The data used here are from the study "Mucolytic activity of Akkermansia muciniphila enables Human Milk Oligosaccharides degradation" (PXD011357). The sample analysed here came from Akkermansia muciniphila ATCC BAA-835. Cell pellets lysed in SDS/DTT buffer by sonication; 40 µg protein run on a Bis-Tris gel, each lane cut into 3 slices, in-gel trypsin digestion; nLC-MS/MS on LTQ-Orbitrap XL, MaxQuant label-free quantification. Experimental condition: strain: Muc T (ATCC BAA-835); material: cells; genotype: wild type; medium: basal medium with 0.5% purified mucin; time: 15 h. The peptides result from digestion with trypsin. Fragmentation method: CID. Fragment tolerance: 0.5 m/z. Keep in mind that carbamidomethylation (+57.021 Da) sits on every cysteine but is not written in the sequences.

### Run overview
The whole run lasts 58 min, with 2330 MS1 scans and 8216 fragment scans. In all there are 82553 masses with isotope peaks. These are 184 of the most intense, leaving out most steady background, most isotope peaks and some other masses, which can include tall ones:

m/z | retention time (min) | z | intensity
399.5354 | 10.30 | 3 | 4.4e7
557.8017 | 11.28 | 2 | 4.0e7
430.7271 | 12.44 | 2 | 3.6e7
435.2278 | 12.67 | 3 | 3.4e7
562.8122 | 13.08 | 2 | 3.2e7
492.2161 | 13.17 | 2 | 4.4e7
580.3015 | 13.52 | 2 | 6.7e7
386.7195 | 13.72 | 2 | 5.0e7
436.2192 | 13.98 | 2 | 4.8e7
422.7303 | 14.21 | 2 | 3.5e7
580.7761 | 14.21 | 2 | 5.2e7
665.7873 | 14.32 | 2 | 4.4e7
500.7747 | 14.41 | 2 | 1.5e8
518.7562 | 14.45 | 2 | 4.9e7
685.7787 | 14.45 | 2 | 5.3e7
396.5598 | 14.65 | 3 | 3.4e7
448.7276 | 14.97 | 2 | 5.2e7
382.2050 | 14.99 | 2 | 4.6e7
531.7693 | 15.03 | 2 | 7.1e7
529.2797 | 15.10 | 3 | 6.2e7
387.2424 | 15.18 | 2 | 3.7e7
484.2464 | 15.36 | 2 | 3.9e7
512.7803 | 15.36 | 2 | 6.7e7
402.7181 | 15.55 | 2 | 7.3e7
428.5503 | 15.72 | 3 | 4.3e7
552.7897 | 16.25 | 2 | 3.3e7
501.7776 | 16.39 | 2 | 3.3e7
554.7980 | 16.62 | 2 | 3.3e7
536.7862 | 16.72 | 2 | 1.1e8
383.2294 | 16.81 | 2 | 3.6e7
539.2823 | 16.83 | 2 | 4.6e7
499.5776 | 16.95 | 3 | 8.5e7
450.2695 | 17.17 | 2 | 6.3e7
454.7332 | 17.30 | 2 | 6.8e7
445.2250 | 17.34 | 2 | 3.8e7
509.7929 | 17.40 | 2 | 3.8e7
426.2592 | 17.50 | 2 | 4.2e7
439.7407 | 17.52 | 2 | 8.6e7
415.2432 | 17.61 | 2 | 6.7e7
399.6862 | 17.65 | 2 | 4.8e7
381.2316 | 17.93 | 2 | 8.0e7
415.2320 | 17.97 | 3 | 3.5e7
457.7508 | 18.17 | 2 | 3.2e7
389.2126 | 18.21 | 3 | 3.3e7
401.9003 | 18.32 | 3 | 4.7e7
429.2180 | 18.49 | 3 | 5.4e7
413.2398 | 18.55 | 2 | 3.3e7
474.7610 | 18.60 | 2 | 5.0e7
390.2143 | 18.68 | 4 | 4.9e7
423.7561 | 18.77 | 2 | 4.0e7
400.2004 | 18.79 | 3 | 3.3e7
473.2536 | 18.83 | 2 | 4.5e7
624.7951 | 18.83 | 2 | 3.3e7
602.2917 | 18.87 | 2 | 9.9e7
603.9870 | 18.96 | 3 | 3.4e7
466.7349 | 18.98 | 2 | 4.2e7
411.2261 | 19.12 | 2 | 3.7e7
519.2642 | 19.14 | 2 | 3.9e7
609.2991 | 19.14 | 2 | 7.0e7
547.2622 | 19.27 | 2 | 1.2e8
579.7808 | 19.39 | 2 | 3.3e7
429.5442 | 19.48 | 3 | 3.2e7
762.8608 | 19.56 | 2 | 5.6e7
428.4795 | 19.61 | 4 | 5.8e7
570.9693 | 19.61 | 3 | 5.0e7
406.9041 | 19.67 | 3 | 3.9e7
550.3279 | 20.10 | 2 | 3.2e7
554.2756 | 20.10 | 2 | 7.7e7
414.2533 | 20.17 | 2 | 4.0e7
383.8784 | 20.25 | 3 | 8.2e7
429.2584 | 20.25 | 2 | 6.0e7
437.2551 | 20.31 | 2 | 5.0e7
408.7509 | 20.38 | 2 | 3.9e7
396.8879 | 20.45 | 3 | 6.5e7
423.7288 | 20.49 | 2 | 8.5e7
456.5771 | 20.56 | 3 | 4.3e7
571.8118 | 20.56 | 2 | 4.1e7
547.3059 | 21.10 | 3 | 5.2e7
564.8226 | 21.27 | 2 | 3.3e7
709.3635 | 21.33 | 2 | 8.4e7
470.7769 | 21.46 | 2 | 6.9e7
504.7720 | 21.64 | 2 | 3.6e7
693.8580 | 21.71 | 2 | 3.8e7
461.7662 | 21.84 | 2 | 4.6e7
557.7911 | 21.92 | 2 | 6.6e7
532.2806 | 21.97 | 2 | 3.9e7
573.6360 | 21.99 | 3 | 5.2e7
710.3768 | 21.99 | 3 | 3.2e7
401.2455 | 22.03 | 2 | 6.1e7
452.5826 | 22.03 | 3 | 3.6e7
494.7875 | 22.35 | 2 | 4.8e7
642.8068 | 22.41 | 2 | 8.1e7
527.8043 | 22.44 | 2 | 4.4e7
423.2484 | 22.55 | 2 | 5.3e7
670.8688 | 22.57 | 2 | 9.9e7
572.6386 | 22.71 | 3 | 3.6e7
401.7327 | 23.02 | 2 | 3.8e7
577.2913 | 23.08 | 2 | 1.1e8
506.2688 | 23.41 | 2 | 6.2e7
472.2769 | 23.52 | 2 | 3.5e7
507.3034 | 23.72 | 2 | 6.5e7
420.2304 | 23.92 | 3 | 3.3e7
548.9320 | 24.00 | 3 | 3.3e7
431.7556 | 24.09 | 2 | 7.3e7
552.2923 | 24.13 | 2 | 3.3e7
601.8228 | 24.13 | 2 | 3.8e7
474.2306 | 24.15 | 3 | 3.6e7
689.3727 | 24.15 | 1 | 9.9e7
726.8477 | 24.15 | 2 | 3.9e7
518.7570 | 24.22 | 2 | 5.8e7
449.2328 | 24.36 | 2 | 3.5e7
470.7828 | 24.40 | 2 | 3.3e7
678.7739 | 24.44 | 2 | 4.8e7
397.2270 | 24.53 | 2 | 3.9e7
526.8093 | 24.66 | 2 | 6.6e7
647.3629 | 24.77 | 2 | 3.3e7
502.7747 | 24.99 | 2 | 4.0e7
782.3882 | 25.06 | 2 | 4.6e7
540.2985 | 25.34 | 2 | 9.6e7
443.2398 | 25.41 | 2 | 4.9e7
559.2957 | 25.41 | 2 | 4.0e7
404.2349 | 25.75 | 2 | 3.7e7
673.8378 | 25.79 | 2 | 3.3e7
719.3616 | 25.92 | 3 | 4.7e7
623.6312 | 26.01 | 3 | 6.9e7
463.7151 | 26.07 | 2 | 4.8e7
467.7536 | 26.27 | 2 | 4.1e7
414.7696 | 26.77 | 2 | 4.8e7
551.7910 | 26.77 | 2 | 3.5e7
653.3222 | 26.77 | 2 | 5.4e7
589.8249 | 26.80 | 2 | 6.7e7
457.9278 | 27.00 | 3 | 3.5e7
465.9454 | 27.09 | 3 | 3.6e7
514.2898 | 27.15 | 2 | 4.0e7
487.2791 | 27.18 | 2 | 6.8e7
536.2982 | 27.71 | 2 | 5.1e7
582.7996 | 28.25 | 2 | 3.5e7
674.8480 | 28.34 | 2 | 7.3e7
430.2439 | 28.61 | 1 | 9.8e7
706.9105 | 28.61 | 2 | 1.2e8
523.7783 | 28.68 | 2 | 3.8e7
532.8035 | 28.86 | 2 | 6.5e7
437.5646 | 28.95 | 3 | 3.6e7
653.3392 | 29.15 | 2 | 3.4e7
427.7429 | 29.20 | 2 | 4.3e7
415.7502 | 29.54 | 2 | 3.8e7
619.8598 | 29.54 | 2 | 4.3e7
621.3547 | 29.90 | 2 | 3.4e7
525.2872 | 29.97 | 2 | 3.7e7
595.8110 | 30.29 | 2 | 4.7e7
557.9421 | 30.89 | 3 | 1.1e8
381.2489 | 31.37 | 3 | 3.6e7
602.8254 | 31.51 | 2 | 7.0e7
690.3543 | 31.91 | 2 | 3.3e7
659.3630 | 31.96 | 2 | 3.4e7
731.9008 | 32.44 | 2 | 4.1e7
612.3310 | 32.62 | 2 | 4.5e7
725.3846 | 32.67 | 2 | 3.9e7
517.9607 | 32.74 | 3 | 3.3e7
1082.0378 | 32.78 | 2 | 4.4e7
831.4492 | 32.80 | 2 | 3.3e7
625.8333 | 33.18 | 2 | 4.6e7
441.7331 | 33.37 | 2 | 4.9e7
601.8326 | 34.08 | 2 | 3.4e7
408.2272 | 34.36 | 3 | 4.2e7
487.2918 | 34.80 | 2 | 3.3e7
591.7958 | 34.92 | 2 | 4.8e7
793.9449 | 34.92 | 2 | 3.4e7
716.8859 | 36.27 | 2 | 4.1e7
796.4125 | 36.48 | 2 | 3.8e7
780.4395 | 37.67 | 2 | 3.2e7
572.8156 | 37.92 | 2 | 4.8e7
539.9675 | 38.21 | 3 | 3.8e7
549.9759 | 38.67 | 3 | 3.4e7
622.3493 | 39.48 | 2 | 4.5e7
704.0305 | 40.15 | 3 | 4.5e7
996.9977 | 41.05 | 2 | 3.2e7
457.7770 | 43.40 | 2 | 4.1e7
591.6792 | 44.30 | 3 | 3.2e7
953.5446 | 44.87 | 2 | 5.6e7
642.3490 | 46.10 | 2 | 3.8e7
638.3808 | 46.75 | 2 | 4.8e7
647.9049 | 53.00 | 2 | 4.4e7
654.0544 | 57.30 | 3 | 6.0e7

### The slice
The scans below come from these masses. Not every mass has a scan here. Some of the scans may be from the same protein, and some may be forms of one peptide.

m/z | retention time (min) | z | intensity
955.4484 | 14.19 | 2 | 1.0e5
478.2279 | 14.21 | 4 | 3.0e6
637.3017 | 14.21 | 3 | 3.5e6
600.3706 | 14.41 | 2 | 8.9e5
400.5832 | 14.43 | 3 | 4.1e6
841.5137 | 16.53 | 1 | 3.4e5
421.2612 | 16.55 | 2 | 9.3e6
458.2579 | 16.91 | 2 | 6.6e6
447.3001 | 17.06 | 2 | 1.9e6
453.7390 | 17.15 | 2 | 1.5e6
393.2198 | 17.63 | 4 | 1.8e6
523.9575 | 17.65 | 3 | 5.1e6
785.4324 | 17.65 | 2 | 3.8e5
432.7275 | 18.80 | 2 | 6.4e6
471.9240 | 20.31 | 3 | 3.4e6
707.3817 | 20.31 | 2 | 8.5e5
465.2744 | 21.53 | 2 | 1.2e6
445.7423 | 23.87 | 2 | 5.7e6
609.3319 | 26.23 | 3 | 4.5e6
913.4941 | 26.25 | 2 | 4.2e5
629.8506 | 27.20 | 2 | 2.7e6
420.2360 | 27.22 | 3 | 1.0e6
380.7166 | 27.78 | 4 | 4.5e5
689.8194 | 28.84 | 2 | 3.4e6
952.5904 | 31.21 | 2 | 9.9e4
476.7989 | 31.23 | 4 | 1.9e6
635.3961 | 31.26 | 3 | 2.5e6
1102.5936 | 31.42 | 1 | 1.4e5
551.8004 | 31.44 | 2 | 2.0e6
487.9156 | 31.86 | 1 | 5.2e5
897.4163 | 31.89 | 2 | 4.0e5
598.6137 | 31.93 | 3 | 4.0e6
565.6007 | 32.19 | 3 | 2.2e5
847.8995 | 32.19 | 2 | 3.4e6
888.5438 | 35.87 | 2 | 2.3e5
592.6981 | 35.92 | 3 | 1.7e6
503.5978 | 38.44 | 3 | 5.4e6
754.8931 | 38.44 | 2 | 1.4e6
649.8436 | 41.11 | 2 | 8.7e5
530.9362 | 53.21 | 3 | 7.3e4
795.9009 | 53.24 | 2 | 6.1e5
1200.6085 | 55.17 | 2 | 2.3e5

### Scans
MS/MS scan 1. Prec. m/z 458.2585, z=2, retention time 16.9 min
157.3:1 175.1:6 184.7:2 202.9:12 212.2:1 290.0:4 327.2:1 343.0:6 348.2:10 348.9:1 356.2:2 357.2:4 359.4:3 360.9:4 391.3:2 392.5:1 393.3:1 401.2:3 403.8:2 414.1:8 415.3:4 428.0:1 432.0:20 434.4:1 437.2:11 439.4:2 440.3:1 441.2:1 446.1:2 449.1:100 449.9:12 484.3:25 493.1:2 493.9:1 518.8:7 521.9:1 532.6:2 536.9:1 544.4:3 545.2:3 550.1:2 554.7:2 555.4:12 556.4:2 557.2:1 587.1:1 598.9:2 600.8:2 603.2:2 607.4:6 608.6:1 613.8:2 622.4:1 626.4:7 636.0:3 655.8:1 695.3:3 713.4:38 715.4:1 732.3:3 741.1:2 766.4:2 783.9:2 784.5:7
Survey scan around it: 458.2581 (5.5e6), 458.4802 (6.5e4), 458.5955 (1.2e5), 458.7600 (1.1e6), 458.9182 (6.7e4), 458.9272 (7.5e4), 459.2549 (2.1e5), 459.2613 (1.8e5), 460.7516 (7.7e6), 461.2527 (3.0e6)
Peak identities: 484.3 is y4; 555.4 is y5 +A; 626.4 is y6 +A; 713.4 is y7 +S; 357.2 is y7++; 784.5 is y8 +A; 202.9 is b2 +MA; 290.0 is b3 +S; 432.0 is b5 +AA; 695.3 is y7-H2O; 348.2 is y7-H2O++; 766.4 is y8-H2O; 343.0 is b4-H2O; 414.1 is b5-H2O; 449.1 is precursor-H2O++; 556.4 is y5 isotope
ID: MASAAPVIR [0.99]

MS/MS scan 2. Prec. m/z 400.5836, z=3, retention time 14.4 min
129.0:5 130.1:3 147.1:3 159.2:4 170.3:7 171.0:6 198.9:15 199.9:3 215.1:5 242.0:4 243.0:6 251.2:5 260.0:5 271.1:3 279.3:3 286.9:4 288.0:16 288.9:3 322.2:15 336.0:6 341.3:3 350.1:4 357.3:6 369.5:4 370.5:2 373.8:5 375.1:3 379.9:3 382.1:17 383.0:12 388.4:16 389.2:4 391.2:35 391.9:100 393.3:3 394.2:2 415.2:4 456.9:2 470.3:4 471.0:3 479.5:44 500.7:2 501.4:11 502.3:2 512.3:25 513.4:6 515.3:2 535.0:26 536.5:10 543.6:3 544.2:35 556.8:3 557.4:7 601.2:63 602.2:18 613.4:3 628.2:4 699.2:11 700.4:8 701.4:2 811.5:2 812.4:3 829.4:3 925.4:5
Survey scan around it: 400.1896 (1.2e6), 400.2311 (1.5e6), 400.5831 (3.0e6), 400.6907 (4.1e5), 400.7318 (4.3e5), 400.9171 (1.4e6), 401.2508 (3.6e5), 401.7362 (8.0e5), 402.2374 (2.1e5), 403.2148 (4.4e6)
Peak identities: 147.1 is y1 +K; 388.4 is y3 +LK; 501.4 is y4 +L; 286.9 is y5++ +A; 322.2 is y6++ +A; 379.9 is y7++ +D; 479.5 is y9++ +KA; 544.2 is y10++ +E; 557.4 is b5; 279.3 is b5++; 628.2 is b6 +A; 699.2 is b7 +A; 925.4 is b9 +LL; 535.0 is y10-H2O++; 502.3 is y4 isotope
ID: IEKADAALLKK [0.99]

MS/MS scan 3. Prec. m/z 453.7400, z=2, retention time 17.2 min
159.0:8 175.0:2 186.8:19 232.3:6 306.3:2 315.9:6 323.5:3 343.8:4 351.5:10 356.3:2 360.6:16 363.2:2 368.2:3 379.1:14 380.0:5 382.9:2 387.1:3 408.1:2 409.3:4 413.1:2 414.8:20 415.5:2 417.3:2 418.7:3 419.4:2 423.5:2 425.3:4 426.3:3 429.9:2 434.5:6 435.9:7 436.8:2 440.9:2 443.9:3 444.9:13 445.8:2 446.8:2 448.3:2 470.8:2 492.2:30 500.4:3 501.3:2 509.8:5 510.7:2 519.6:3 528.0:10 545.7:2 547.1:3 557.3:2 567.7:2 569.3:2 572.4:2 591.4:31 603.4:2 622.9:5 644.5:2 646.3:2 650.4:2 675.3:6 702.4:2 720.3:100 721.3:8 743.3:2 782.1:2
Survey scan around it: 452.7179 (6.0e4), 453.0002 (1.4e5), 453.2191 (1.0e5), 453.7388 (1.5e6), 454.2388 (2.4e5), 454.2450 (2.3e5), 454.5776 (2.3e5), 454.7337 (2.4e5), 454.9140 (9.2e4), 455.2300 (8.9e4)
Peak identities: 232.3 is y2 +GR; 379.1 is y3 +M[Oxidation]; 492.2 is y4 +L; 591.4 is y5 +V; 720.3 is y6 +E; 360.6 is y6++; 186.8 is b2 +SV; 528.0 is b5 +EVL; 675.3 is b6 +M[Oxidation]; 702.4 is y6-H2O; 351.5 is y6-H2O++; 159.0 is a2; 444.9 is precursor-H2O++; 380.0 is y3 isotope; 721.3 is y6 isotope
ID: SVEVLM[Oxidation]GR [0.99]

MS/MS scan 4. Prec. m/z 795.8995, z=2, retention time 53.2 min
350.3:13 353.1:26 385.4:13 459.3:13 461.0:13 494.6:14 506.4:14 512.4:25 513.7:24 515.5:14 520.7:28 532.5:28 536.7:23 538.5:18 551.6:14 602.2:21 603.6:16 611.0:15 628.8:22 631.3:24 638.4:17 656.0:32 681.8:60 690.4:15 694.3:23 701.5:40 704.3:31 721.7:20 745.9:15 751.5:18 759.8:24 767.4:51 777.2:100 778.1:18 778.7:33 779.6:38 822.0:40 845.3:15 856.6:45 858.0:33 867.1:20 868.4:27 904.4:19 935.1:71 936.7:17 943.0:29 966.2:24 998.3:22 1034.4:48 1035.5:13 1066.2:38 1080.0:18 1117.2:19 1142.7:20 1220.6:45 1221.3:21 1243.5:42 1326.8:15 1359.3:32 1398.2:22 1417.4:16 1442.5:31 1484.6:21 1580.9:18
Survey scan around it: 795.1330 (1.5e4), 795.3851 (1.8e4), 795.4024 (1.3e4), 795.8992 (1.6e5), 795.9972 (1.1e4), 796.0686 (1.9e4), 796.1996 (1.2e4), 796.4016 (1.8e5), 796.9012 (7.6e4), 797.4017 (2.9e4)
Peak identities: 602.2 is y5; 935.1 is y8 +DAF; 1034.4 is y9 +V; 1220.6 is y10 +W; 656.0 is b6; 1359.3 is b12; 353.1 is b4-H2O; 1035.5 is y9 isotope
ID: EIGAWVDAFEQLGR [0.90]

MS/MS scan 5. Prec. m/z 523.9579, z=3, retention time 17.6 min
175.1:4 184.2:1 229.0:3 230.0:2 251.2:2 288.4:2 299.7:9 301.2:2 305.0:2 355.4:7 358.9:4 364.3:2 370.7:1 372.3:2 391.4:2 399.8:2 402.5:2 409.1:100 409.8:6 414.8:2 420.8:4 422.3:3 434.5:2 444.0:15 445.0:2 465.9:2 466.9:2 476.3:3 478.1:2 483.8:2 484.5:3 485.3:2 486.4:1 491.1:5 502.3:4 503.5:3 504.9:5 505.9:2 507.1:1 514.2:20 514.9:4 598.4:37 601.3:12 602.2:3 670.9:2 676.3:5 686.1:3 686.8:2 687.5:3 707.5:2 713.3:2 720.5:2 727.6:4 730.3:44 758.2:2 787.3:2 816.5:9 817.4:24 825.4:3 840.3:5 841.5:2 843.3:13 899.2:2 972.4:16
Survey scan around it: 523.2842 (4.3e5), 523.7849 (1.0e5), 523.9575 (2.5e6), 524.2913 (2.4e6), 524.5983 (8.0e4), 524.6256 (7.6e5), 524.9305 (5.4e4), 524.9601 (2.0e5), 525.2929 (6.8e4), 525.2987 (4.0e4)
Peak identities: 175.1 is y1 +R; 598.4 is y5; 299.7 is y5++; 727.6 is y6 +E; 420.8 is y7++ +I; 502.3 is b4; 601.3 is b5 +V; 730.3 is b6 +E; 843.3 is b7 +I; 422.3 is b7++; 972.4 is b8 +E; 825.4 is b7-H2O; 602.2 is b5 isotope
ID: REESVEIEPVVKR [0.99]

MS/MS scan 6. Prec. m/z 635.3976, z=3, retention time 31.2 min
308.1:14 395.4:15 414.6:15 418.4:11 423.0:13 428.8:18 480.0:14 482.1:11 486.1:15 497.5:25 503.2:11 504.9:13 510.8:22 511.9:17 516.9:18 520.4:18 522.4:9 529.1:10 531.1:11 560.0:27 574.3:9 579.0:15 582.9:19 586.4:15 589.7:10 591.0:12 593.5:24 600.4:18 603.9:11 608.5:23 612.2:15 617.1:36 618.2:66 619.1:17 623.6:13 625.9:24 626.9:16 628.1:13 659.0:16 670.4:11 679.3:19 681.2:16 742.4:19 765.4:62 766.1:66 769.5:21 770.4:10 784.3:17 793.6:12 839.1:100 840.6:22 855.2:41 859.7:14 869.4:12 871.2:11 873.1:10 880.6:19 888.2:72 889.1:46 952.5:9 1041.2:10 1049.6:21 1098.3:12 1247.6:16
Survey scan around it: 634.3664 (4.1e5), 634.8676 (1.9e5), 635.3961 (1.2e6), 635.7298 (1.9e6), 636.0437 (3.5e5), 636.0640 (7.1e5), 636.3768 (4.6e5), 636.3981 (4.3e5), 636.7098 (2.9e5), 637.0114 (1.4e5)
Peak identities: 1049.6 is y10; 589.7 is y12++ +GA; 765.4 is y16++; 839.1 is y17++ +F; 888.2 is y18++ +V; 784.3 is b8; 428.8 is b9++ +A; 560.0 is b12-H2O++ or y17+++; 952.5 is b10 or y9
ID: KVFPAIAGAPALSPKPLVK [0.99]

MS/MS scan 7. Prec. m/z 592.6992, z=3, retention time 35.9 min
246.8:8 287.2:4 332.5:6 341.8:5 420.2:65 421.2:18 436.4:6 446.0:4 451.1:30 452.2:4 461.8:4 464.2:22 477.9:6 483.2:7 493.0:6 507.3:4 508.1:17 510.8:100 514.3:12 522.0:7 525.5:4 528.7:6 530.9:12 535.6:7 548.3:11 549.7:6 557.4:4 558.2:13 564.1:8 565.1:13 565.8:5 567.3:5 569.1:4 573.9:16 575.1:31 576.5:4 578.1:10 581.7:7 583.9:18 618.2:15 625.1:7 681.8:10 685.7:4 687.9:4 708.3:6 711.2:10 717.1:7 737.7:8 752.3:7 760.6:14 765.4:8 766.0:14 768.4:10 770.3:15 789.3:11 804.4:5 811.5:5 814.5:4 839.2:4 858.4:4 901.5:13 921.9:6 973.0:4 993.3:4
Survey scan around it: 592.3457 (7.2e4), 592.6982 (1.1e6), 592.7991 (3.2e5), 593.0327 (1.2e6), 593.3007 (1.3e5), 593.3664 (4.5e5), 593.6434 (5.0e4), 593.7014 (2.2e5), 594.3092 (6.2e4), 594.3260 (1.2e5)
Peak identities: 768.4 is y7; 525.5 is y10++ +PAL; 625.1 is y13++ +AGA; 681.8 is y14++ +I; 717.1 is y15++ +A; 510.8 is y16+++ +P; 839.2 is y17++ +F; 548.3 is b12++
ID: VFPAIAGAPALSPKPLVK [0.90]

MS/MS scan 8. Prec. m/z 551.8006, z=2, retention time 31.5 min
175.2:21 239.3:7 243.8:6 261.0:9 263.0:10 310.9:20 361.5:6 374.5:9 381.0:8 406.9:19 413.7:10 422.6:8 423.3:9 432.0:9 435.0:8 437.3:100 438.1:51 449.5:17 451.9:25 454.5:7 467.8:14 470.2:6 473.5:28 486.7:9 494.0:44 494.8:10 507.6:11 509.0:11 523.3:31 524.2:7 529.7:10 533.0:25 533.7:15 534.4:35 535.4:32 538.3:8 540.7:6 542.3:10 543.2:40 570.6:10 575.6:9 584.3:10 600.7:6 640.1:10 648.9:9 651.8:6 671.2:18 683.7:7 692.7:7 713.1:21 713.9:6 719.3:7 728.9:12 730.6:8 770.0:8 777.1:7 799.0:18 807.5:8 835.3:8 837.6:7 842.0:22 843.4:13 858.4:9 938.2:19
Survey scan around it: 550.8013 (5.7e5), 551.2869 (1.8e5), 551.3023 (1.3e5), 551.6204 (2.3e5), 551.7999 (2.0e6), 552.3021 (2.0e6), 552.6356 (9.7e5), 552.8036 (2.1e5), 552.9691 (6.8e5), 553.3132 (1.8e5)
Peak identities: 261.0 is y2 +NK; 671.2 is y6; 799.0 is y7 +Q; 523.3 is y9++ +DM; 432.0 is b4; 728.9 is b7 +ALL; 842.0 is b8 +L; 243.8 is y2-NH3; 413.7 is b4-H2O; 938.2 is b9-H2O
ID: GDMQALLLNK [0.95]

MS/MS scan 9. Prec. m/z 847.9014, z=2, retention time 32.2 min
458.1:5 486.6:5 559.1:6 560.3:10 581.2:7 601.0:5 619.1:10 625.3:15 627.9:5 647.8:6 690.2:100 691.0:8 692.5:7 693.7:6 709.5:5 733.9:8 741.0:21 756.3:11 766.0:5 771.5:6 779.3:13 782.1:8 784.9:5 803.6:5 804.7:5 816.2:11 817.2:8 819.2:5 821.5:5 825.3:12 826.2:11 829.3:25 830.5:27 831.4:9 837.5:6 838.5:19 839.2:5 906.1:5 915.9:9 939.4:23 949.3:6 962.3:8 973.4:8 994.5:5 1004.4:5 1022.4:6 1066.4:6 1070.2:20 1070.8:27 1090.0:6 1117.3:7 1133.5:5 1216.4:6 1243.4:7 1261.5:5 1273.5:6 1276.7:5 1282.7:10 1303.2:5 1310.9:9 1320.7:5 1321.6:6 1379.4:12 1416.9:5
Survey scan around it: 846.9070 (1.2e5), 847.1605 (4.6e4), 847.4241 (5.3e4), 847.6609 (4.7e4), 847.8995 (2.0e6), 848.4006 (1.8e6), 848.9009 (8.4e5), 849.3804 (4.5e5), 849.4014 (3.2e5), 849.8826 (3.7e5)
Peak identities: 581.2 is y4; 779.3 is y6 +PT; 939.4 is y7 +C; 1070.2 is y8 +M; 1282.7 is y10 +LV; 1379.4 is y11 +P; 690.2 is y11++; 741.0 is y12++ +T; 625.3 is b6; 756.3 is b7 +M; 1243.4 is b11
ID: DVTPLVMCPTEYNR [0.99]

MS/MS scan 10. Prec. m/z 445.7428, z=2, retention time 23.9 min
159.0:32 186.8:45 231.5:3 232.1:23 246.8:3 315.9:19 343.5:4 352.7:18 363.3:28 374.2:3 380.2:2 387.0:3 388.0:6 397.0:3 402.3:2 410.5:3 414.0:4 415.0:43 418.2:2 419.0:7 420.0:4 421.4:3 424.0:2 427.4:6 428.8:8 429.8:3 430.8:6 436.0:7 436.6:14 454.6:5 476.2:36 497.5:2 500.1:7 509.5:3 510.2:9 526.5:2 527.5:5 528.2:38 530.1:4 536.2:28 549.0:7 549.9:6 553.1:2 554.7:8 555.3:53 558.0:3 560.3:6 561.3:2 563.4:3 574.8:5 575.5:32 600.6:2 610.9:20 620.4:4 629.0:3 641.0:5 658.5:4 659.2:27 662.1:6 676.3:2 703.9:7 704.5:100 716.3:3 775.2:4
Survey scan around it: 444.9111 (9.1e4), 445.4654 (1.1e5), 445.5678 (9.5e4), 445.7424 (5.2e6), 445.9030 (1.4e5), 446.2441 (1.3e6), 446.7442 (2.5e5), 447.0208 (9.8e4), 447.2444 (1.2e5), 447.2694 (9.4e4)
Relative to scan 3, the neutral mass is about 15.99 Da lighter. Recurring here: scan 3's b2, b5 and y2. Moved by the same mass: scan 3's b6 to 659.2, y3 to 363.3, y4 to 476.2, y5 to 575.5, y6 to 704.5.
Peak identities: 232.1 is y2 +GR; 363.3 is y3 +M; 476.2 is y4 +L; 575.5 is y5 +V; 704.5 is y6 +E; 352.7 is y6++; 186.8 is b2 +SV; 315.9 is b3 +E; 415.0 is b4 +V; 528.2 is b5 +L; 659.2 is b6 +M; 716.3 is b7 +G; 510.2 is b5-H2O; 159.0 is a2; 436.6 is precursor-H2O++
ID: SVEVLMGR [0.99]

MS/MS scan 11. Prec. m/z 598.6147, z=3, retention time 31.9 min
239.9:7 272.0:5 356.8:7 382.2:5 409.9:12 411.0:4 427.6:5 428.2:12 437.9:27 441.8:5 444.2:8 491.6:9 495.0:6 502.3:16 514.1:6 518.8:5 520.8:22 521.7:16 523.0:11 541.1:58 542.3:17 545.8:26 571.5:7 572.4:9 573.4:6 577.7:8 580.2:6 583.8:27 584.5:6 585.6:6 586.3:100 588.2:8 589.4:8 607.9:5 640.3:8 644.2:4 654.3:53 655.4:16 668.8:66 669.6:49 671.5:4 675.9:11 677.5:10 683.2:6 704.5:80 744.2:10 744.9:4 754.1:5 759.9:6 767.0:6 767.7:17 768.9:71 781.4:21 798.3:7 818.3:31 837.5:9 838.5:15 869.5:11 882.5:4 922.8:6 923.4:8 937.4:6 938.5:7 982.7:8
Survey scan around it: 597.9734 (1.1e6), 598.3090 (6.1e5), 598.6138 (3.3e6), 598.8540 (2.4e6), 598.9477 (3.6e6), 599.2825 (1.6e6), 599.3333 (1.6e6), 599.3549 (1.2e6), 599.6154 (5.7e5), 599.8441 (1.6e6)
Peak identities: 882.5 is y7; 441.8 is y7++; 520.8 is y9++ +GT; 675.9 is y11++ +FY; 704.5 is y12++ +G; 768.9 is y13++ +E; 818.3 is y14++ +V; 444.2 is b5
ID: GTVEGFYGTPWSHEAR [0.90]

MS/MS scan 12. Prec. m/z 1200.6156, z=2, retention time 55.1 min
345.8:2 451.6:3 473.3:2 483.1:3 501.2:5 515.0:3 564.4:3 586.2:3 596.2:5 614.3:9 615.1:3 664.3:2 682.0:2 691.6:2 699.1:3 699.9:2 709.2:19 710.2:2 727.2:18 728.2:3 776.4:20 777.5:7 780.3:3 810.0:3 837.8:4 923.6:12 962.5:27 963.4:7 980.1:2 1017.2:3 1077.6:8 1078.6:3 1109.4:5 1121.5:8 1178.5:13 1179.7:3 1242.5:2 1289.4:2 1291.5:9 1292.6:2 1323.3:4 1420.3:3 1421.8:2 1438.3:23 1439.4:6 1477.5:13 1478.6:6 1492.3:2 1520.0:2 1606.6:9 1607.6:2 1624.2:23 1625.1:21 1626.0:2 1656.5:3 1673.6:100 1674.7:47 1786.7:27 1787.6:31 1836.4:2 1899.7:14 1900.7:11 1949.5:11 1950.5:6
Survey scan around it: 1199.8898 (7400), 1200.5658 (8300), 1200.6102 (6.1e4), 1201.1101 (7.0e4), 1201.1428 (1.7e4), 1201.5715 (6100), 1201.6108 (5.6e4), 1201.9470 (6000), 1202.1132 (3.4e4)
Peak identities: 776.4 is y6; 1077.6 is y8 +DW; 1178.5 is y9 +T; 1291.5 is y10 +I; 1477.5 is y12 +GE; 1673.6 is y14 +PV; 1786.7 is y15 +L; 1899.7 is y16 +I; 1121.5 is y20++; 501.2 is b6; 614.3 is b7 +I; 727.2 is b8 +L; 923.6 is b10 +PV; 1109.4 is b12 +GE; 1438.3 is b15 +ITD; 1949.5 is b19; 1656.5 is y14-NH3; 483.1 is b6-H2O; 596.2 is b7-H2O; 709.2 is b8-H2O; 1606.6 is b16-H2O; 586.2 is a7; 699.1 is a8; 962.5 is y7 or b11-H2O; 615.1 is b7 isotope; 710.2 is b8-H2O isotope; 728.2 is b8 isotope; 777.5 is y6 isotope; 1078.6 is y8 isotope; 1179.7 is y9 isotope; 1292.6 is y10 isotope; 1439.4 is b15 isotope; 1478.6 is y12 isotope; 1607.6 is b16-H2O isotope; 1674.7 is y14 isotope; 1787.6 is y15 isotope; 1900.7 is y16 isotope; 1950.5 is b19 isotope
ID: TGGEGVILPVGEITDWPDIEFR [0.99]

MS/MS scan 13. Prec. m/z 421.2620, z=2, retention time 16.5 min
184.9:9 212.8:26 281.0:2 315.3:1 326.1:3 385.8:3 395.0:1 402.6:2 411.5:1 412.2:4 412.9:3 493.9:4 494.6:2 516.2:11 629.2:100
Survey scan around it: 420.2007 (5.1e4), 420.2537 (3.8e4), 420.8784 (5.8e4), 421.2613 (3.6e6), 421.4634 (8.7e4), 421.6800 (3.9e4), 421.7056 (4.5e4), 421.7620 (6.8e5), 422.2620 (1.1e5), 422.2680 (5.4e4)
Peak identities: 516.2 is y5; 629.2 is y6 +I; 212.8 is b2 +LV; 326.1 is b3 +I; 184.9 is a2
ID: LVISPQGK [0.90]

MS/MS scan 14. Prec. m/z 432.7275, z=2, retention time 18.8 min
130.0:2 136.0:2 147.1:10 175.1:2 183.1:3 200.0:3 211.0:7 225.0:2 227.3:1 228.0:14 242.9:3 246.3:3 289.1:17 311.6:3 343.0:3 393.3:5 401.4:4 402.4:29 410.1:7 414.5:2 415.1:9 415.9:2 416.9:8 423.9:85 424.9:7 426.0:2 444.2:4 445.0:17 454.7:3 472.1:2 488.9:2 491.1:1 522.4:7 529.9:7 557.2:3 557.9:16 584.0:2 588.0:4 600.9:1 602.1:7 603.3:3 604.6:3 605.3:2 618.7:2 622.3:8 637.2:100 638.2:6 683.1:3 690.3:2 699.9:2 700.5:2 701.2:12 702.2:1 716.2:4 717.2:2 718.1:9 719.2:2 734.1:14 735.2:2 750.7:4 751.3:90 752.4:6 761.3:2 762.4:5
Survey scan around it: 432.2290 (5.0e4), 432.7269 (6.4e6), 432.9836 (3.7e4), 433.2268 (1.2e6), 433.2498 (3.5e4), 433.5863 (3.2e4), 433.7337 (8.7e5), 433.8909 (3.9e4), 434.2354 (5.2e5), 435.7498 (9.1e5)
Peak identities: 147.1 is y1 +K; 246.3 is y2 +V; 393.3 is y3 +F; 637.2 is y5 +DE; 751.3 is y6 +N; 228.0 is b2 +IN; 343.0 is b3 +D; 718.1 is b6 +EFV; 130.0 is y1-NH3; 211.0 is b2-NH3; 602.1 is b5-NH3; 701.2 is b6-NH3; 200.0 is a2; 423.9 is precursor-H2O++; 638.2 is y5 isotope; 702.2 is b6-NH3 isotope; 719.2 is b6 isotope; 752.4 is y6 isotope
ID: INDEFVK [0.99]

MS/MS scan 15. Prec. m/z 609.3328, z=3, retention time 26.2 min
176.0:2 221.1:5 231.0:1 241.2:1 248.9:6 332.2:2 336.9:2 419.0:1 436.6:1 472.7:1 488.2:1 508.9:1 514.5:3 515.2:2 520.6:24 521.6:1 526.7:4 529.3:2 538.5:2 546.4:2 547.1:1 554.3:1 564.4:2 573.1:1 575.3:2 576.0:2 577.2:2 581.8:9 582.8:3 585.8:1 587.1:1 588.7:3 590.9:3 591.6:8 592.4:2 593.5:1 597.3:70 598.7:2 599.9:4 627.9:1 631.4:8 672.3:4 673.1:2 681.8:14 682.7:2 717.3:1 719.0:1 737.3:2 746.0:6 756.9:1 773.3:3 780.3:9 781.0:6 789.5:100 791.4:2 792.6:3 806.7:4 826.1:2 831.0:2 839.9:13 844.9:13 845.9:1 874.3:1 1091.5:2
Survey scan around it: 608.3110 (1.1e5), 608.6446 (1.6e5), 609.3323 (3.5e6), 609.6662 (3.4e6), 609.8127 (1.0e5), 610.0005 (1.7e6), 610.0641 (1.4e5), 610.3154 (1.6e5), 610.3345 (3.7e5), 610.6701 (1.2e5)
Peak identities: 672.3 is y6; 581.8 is y11++; 631.4 is y12++ +V; 681.8 is y13++ +T; 746.0 is y14++ +Q; 789.5 is y15++ +S; 526.7 is y15+++; 839.9 is y16++ +T; 831.0 is y16-H2O++; 221.1 is a2
ID: FTSQTVAFSGKPSVTIR [0.99]

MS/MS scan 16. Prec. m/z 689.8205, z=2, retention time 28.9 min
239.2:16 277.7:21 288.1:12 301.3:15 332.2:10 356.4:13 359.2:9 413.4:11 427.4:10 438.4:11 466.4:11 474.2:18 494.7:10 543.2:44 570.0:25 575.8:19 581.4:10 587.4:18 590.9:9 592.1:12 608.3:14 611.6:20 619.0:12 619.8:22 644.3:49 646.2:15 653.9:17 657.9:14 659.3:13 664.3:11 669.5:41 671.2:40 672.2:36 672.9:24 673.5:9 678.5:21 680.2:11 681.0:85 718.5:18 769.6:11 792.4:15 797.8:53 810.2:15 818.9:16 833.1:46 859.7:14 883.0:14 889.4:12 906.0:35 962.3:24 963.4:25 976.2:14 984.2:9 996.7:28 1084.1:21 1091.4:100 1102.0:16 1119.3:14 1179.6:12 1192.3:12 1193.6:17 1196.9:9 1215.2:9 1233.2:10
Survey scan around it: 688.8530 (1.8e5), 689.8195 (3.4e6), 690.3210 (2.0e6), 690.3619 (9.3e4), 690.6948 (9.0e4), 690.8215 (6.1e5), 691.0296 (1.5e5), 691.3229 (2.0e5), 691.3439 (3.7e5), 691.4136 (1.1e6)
Peak identities: 359.2 is y3 +VIK; 587.4 is y5 +NN; 718.5 is y6 +M; 833.1 is y7 +D; 962.3 is y8 +E; 1091.4 is y9 +E; 1192.3 is y10 +T; 288.1 is b2 +WT; 792.4 is b6; 906.0 is b7 +N; 1119.3 is b9 +NV; 681.0 is precursor-H2O++
ID: WTEEDMNNVIK [0.99]

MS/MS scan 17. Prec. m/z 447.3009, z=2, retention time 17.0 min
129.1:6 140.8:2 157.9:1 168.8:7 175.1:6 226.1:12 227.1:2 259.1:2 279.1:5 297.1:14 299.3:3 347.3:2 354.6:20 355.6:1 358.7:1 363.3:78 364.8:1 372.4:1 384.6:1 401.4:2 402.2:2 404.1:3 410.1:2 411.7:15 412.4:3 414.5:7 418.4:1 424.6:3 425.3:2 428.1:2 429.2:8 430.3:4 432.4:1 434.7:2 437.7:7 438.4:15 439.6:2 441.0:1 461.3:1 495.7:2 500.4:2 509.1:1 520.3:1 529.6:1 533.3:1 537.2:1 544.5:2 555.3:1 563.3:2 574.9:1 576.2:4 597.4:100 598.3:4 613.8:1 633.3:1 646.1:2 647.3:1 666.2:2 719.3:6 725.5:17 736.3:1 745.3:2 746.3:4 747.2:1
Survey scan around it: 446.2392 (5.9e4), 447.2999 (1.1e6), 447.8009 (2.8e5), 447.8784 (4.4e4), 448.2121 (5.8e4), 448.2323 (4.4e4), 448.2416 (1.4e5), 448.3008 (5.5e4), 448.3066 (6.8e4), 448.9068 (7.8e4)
Peak identities: 175.1 is y1 +R; 597.4 is y5; 299.3 is y5++; 725.5 is y6 +K; 363.3 is y6++; 411.7 is y7++ +P; 297.1 is b3 +APK; 719.3 is b7; 279.1 is b3-H2O; 438.4 is precursor-H2O++; 598.3 is y5 isotope
ID: APKPVLLR [0.99]

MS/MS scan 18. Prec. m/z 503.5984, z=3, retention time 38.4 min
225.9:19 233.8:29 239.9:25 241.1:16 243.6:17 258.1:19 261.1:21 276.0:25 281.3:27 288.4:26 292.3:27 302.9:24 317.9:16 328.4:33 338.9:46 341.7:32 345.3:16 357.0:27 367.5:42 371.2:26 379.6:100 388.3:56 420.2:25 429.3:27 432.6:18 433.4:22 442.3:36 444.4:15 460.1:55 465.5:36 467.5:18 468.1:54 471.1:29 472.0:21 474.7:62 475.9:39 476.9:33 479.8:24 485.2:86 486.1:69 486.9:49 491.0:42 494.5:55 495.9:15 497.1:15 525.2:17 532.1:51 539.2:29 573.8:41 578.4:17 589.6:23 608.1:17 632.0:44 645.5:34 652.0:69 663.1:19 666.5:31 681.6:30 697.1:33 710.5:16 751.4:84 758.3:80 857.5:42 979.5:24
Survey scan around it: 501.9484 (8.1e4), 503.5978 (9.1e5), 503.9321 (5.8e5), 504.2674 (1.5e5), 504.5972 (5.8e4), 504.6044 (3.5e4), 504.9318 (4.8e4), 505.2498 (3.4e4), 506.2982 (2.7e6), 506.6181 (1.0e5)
Peak identities: 539.2 is y4; 751.4 is y6 +VL; 432.6 is y7++ +I; 979.5 is y8 +D; 474.7 is y12+++; 758.3 is b7; 379.6 is b7++; 857.5 is b8 +V; 429.3 is b8++; 420.2 is b8-H2O++
ID: SGKEQDIVLNMFK [0.99]

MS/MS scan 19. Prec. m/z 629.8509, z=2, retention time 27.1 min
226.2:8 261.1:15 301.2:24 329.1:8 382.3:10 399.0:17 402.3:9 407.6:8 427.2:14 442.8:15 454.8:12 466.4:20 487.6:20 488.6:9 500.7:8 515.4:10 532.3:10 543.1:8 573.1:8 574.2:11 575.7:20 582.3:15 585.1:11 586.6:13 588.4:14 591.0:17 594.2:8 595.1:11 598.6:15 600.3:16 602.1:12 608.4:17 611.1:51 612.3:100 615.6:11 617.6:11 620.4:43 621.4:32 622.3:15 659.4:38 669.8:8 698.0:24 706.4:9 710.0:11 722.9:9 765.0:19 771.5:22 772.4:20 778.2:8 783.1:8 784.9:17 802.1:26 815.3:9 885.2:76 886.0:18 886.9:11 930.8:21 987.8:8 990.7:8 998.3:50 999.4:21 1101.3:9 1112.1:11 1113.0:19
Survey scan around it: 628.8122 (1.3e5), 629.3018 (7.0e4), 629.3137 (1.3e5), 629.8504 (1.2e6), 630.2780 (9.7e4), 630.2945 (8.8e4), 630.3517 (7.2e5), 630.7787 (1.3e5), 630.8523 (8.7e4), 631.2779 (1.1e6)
Compared with scan 8, this peptide measures about 156.10 Da heavier. Recurring here: that scan's y2. Moved by the same mass: that scan's b4 to 588.4 (b5 here), b7 to 885.2 (b8 here), b8 to 998.3 (b9 here).
Peak identities: 261.1 is y2 +NK; 600.3 is y5 +LLL; 329.1 is b3 +RGD; 588.4 is b5 +MQ; 659.4 is b6 +A; 885.2 is b8 +LL; 998.3 is b9 +L; 301.2 is a3; 620.4 is precursor-H2O++; 999.4 is b9 isotope
ID: RGDMQALLLNK [0.99]

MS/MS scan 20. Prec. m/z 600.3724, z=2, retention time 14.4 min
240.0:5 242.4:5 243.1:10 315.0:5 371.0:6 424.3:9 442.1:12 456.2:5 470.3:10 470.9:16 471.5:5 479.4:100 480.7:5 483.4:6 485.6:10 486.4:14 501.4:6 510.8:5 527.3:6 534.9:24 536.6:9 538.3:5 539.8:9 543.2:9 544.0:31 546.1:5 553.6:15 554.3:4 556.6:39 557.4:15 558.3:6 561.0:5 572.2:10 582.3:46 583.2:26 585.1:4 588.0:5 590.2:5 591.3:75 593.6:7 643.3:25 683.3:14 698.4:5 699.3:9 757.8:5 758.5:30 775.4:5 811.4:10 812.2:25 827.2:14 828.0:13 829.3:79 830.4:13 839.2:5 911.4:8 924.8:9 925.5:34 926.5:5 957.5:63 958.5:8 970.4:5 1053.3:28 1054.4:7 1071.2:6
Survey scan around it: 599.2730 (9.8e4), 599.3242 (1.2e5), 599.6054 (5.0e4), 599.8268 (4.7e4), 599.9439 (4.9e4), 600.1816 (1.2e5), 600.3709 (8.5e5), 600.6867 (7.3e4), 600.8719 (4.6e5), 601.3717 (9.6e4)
Same neutral mass as scan 2, at another charge and at about the same time. The peaks in common include scan 2's b7, b9, y4, y9++ and y10++.
Peak identities: 501.4 is y4; 572.2 is y5 +A; 643.3 is y6 +A; 758.5 is y7 +D; 829.3 is y8 +A; 957.5 is y9 +K; 479.4 is y9++; 544.0 is y10++ +E; 243.1 is b2 +IE; 442.1 is b4 +KA; 699.3 is b7 +DAA; 812.2 is b8 +L; 925.5 is b9 +L; 1053.3 is b10 +K; 483.4 is y4-H2O; 554.3 is y5-H2O; 811.4 is y8-H2O; 534.9 is y10-H2O++; 424.3 is b4-H2O; 591.3 is precursor-H2O++; 830.4 is y8 isotope; 926.5 is b9 isotope; 958.5 is y9 isotope; 1054.4 is b10 isotope
ID: IEKADAALLKK [0.99]

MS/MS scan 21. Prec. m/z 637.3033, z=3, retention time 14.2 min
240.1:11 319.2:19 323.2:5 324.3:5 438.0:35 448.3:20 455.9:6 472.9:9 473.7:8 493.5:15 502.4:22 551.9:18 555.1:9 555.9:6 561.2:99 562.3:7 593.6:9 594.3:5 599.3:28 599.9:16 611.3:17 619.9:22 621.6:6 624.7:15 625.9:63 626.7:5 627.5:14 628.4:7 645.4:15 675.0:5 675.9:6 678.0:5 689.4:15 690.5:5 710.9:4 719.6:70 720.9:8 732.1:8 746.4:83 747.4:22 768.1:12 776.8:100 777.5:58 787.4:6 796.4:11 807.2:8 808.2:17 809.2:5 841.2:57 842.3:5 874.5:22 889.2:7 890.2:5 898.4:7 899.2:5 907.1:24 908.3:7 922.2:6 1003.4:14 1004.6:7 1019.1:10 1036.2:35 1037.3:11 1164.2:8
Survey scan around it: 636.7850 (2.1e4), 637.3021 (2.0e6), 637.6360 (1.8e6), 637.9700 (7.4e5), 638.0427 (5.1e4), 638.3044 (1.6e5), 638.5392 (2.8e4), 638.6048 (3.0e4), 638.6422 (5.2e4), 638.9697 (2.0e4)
Peak identities: 319.2 is y3 +GSR; 448.3 is y4 +E; 561.2 is y5 +L; 689.4 is y6 +Q; 746.4 is y7 +G; 874.5 is y8 +K; 438.0 is y8++; 1003.4 is y9 +E; 502.4 is y9++; 551.9 is y10++ +V; 719.6 is y13++ +GDY; 776.8 is y14++ +D; 841.2 is y15++ +K; 898.4 is y16++ +D; 599.3 is y16+++; 645.4 is b6; 323.2 is b6++; 808.2 is b7 +Y; 1036.2 is b9 +VE; 611.3 is b11++ +KG; 732.1 is b13++ +QL; 796.4 is b14++ +E; 768.1 is y14-H2O++; 787.4 is b14-H2O++; 562.3 is y5 isotope; 690.5 is y6 isotope; 747.4 is y7 isotope; 809.2 is b7 isotope; 1037.3 is b9 isotope
ID: NDKDGDYVEKGQLEGSR [0.99]

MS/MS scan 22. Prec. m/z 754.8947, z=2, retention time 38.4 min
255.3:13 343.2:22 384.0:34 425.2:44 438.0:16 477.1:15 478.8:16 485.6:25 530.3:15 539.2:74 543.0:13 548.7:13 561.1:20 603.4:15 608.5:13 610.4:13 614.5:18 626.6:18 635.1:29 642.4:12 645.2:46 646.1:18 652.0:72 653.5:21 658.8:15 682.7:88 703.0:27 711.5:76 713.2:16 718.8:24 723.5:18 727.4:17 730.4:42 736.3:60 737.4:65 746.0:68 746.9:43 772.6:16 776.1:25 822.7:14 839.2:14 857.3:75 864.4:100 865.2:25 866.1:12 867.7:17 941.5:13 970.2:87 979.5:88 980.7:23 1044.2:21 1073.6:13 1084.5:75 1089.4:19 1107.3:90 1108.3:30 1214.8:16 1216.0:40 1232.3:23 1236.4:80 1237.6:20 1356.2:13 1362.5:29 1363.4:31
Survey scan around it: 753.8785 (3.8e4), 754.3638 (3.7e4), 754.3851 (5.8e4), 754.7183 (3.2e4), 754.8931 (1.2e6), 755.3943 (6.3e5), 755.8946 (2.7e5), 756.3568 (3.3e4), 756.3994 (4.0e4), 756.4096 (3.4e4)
The same neutral mass as scan 18, in a different charge state and at about the same time. The peaks in common include scan 18's b8, y4 and y8.
Peak identities: 425.2 is y3 +MFK; 539.2 is y4 +N; 652.0 is y5 +L; 864.4 is y7 +IV; 979.5 is y8 +D; 1107.3 is y9 +Q; 1236.4 is y10 +E; 682.7 is y11++ +K; 711.5 is y12++ +G; 530.3 is b5; 645.2 is b6 +D; 857.3 is b8 +IV; 970.2 is b9 +L; 1084.5 is b10 +N; 1362.5 is b12 +MF; 1089.4 is y9-H2O; 384.0 is b4-H2O; 839.2 is b8-H2O; 746.0 is precursor-H2O++; 646.1 is b6 isotope; 865.2 is y7 isotope; 1108.3 is y9 isotope; 1237.6 is y10 isotope; 1363.4 is b12 isotope
ID: SGKEQDIVLNMFK [0.99]

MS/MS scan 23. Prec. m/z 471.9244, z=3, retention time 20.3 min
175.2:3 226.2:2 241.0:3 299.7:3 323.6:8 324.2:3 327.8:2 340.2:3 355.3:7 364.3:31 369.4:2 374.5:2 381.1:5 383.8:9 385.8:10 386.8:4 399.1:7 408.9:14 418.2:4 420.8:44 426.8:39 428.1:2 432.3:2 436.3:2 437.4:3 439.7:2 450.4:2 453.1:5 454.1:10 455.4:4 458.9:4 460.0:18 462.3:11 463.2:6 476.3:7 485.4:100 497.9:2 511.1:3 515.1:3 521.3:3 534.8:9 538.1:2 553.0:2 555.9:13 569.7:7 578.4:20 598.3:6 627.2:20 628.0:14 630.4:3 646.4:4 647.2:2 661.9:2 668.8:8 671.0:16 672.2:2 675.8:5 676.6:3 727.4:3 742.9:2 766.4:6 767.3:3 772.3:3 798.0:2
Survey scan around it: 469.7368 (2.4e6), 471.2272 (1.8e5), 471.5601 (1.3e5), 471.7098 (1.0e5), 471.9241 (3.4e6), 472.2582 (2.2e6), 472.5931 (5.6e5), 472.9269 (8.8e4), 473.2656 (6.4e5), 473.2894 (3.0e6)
Against scan 5, this peptide measures about 156.10 Da lighter. Shared peaks include that scan's y1, y5, y6 and y7++.
Peak identities: 175.2 is y1 +R; 598.3 is y5; 727.4 is y6 +E; 364.3 is y6++; 420.8 is y7++ +I; 485.4 is y8++ +E; 534.8 is y9++ +V; 578.4 is y10++ +S; 408.9 is b7++
ID: EESVEIEPVVKR [0.99]

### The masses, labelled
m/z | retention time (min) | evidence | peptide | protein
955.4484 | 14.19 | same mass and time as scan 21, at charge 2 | NDKDGDYVEKGQLEGSR | Hyalurononglucosaminidase (B2ULA9)
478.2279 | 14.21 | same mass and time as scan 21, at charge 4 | NDKDGDYVEKGQLEGSR | Hyalurononglucosaminidase (B2ULA9)
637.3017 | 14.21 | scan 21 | NDKDGDYVEKGQLEGSR | Hyalurononglucosaminidase (B2ULA9)
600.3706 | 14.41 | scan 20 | IEKADAALLKK | Hyalurononglucosaminidase (B2ULA9)
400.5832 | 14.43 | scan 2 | IEKADAALLKK | Hyalurononglucosaminidase (B2ULA9)
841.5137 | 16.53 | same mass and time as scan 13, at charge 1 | LVISPQGK | Hyalurononglucosaminidase (B2ULA9)
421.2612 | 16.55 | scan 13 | LVISPQGK | Hyalurononglucosaminidase (B2ULA9)
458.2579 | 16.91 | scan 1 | MASAAPVIR | Hyalurononglucosaminidase (B2ULA9)
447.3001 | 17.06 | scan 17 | APKPVLLR | Hyalurononglucosaminidase (B2ULA9)
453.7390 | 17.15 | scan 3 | SVEVLM[Oxidation]GR | Hyalurononglucosaminidase (B2ULA9)
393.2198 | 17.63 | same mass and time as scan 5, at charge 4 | REESVEIEPVVKR | Hyalurononglucosaminidase (B2ULA9)
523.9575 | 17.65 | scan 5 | REESVEIEPVVKR | Hyalurononglucosaminidase (B2ULA9)
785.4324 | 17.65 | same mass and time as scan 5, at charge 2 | REESVEIEPVVKR | Hyalurononglucosaminidase (B2ULA9)
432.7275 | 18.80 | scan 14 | INDEFVK | Hyalurononglucosaminidase (B2ULA9)
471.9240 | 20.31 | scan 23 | EESVEIEPVVKR | Hyalurononglucosaminidase (B2ULA9)
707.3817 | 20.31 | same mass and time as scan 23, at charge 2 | EESVEIEPVVKR | Hyalurononglucosaminidase (B2ULA9)
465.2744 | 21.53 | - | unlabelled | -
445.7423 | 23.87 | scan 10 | SVEVLMGR | Hyalurononglucosaminidase (B2ULA9)
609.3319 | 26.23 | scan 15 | FTSQTVAFSGKPSVTIR | Hyalurononglucosaminidase (B2ULA9)
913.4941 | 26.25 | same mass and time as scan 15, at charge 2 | FTSQTVAFSGKPSVTIR | Hyalurononglucosaminidase (B2ULA9)
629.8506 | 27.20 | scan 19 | RGDMQALLLNK | Hyalurononglucosaminidase (B2ULA9)
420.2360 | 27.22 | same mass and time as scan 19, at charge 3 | RGDMQALLLNK | Hyalurononglucosaminidase (B2ULA9)
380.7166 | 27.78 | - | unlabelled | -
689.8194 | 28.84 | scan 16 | WTEEDMNNVIK | Hyalurononglucosaminidase (B2ULA9)
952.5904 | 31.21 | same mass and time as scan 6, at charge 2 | KVFPAIAGAPALSPKPLVK | Hyalurononglucosaminidase (B2ULA9)
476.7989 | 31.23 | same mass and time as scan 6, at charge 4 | KVFPAIAGAPALSPKPLVK | Hyalurononglucosaminidase (B2ULA9)
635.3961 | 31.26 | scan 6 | KVFPAIAGAPALSPKPLVK | Hyalurononglucosaminidase (B2ULA9)
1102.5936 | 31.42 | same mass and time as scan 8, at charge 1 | GDMQALLLNK | Hyalurononglucosaminidase (B2ULA9)
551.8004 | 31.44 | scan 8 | GDMQALLLNK | Hyalurononglucosaminidase (B2ULA9)
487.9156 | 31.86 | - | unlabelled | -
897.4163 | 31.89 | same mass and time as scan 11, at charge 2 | GTVEGFYGTPWSHEAR | Hyalurononglucosaminidase (B2ULA9)
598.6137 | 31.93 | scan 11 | GTVEGFYGTPWSHEAR | Hyalurononglucosaminidase (B2ULA9)
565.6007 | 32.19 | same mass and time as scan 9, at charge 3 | DVTPLVMCPTEYNR | Hyalurononglucosaminidase (B2ULA9)
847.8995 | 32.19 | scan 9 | DVTPLVMCPTEYNR | Hyalurononglucosaminidase (B2ULA9)
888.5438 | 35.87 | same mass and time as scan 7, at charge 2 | VFPAIAGAPALSPKPLVK | Hyalurononglucosaminidase (B2ULA9)
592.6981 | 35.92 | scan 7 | VFPAIAGAPALSPKPLVK | Hyalurononglucosaminidase (B2ULA9)
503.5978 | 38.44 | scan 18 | SGKEQDIVLNMFK | Hyalurononglucosaminidase (B2ULA9)
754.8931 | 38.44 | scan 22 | SGKEQDIVLNMFK | Hyalurononglucosaminidase (B2ULA9)
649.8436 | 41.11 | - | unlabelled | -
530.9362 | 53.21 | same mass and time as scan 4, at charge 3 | EIGAWVDAFEQLGR | Hyalurononglucosaminidase (B2ULA9)
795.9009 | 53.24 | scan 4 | EIGAWVDAFEQLGR | Hyalurononglucosaminidase (B2ULA9)
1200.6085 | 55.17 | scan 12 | TGGEGVILPVGEITDWPDIEFR | Hyalurononglucosaminidase (B2ULA9)

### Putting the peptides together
- Scans 1, 2, 3, 4, 5, 6, 7, 8, 9, 10, 11, 12, 13, 14, 15, 16, 17, 18, 19, 20, 21, 22 and 23: 20 peptides of Hyalurononglucosaminidase (Amuc_0052, B2ULA9). These scans cover residues 37-53, 75-82, 107-144, 212-222, 248-265, 269-282, 438-450, 460-470, 475-483, 494-507, 577-595, 638-662, 683-690 and 831-843 of its 953 residues.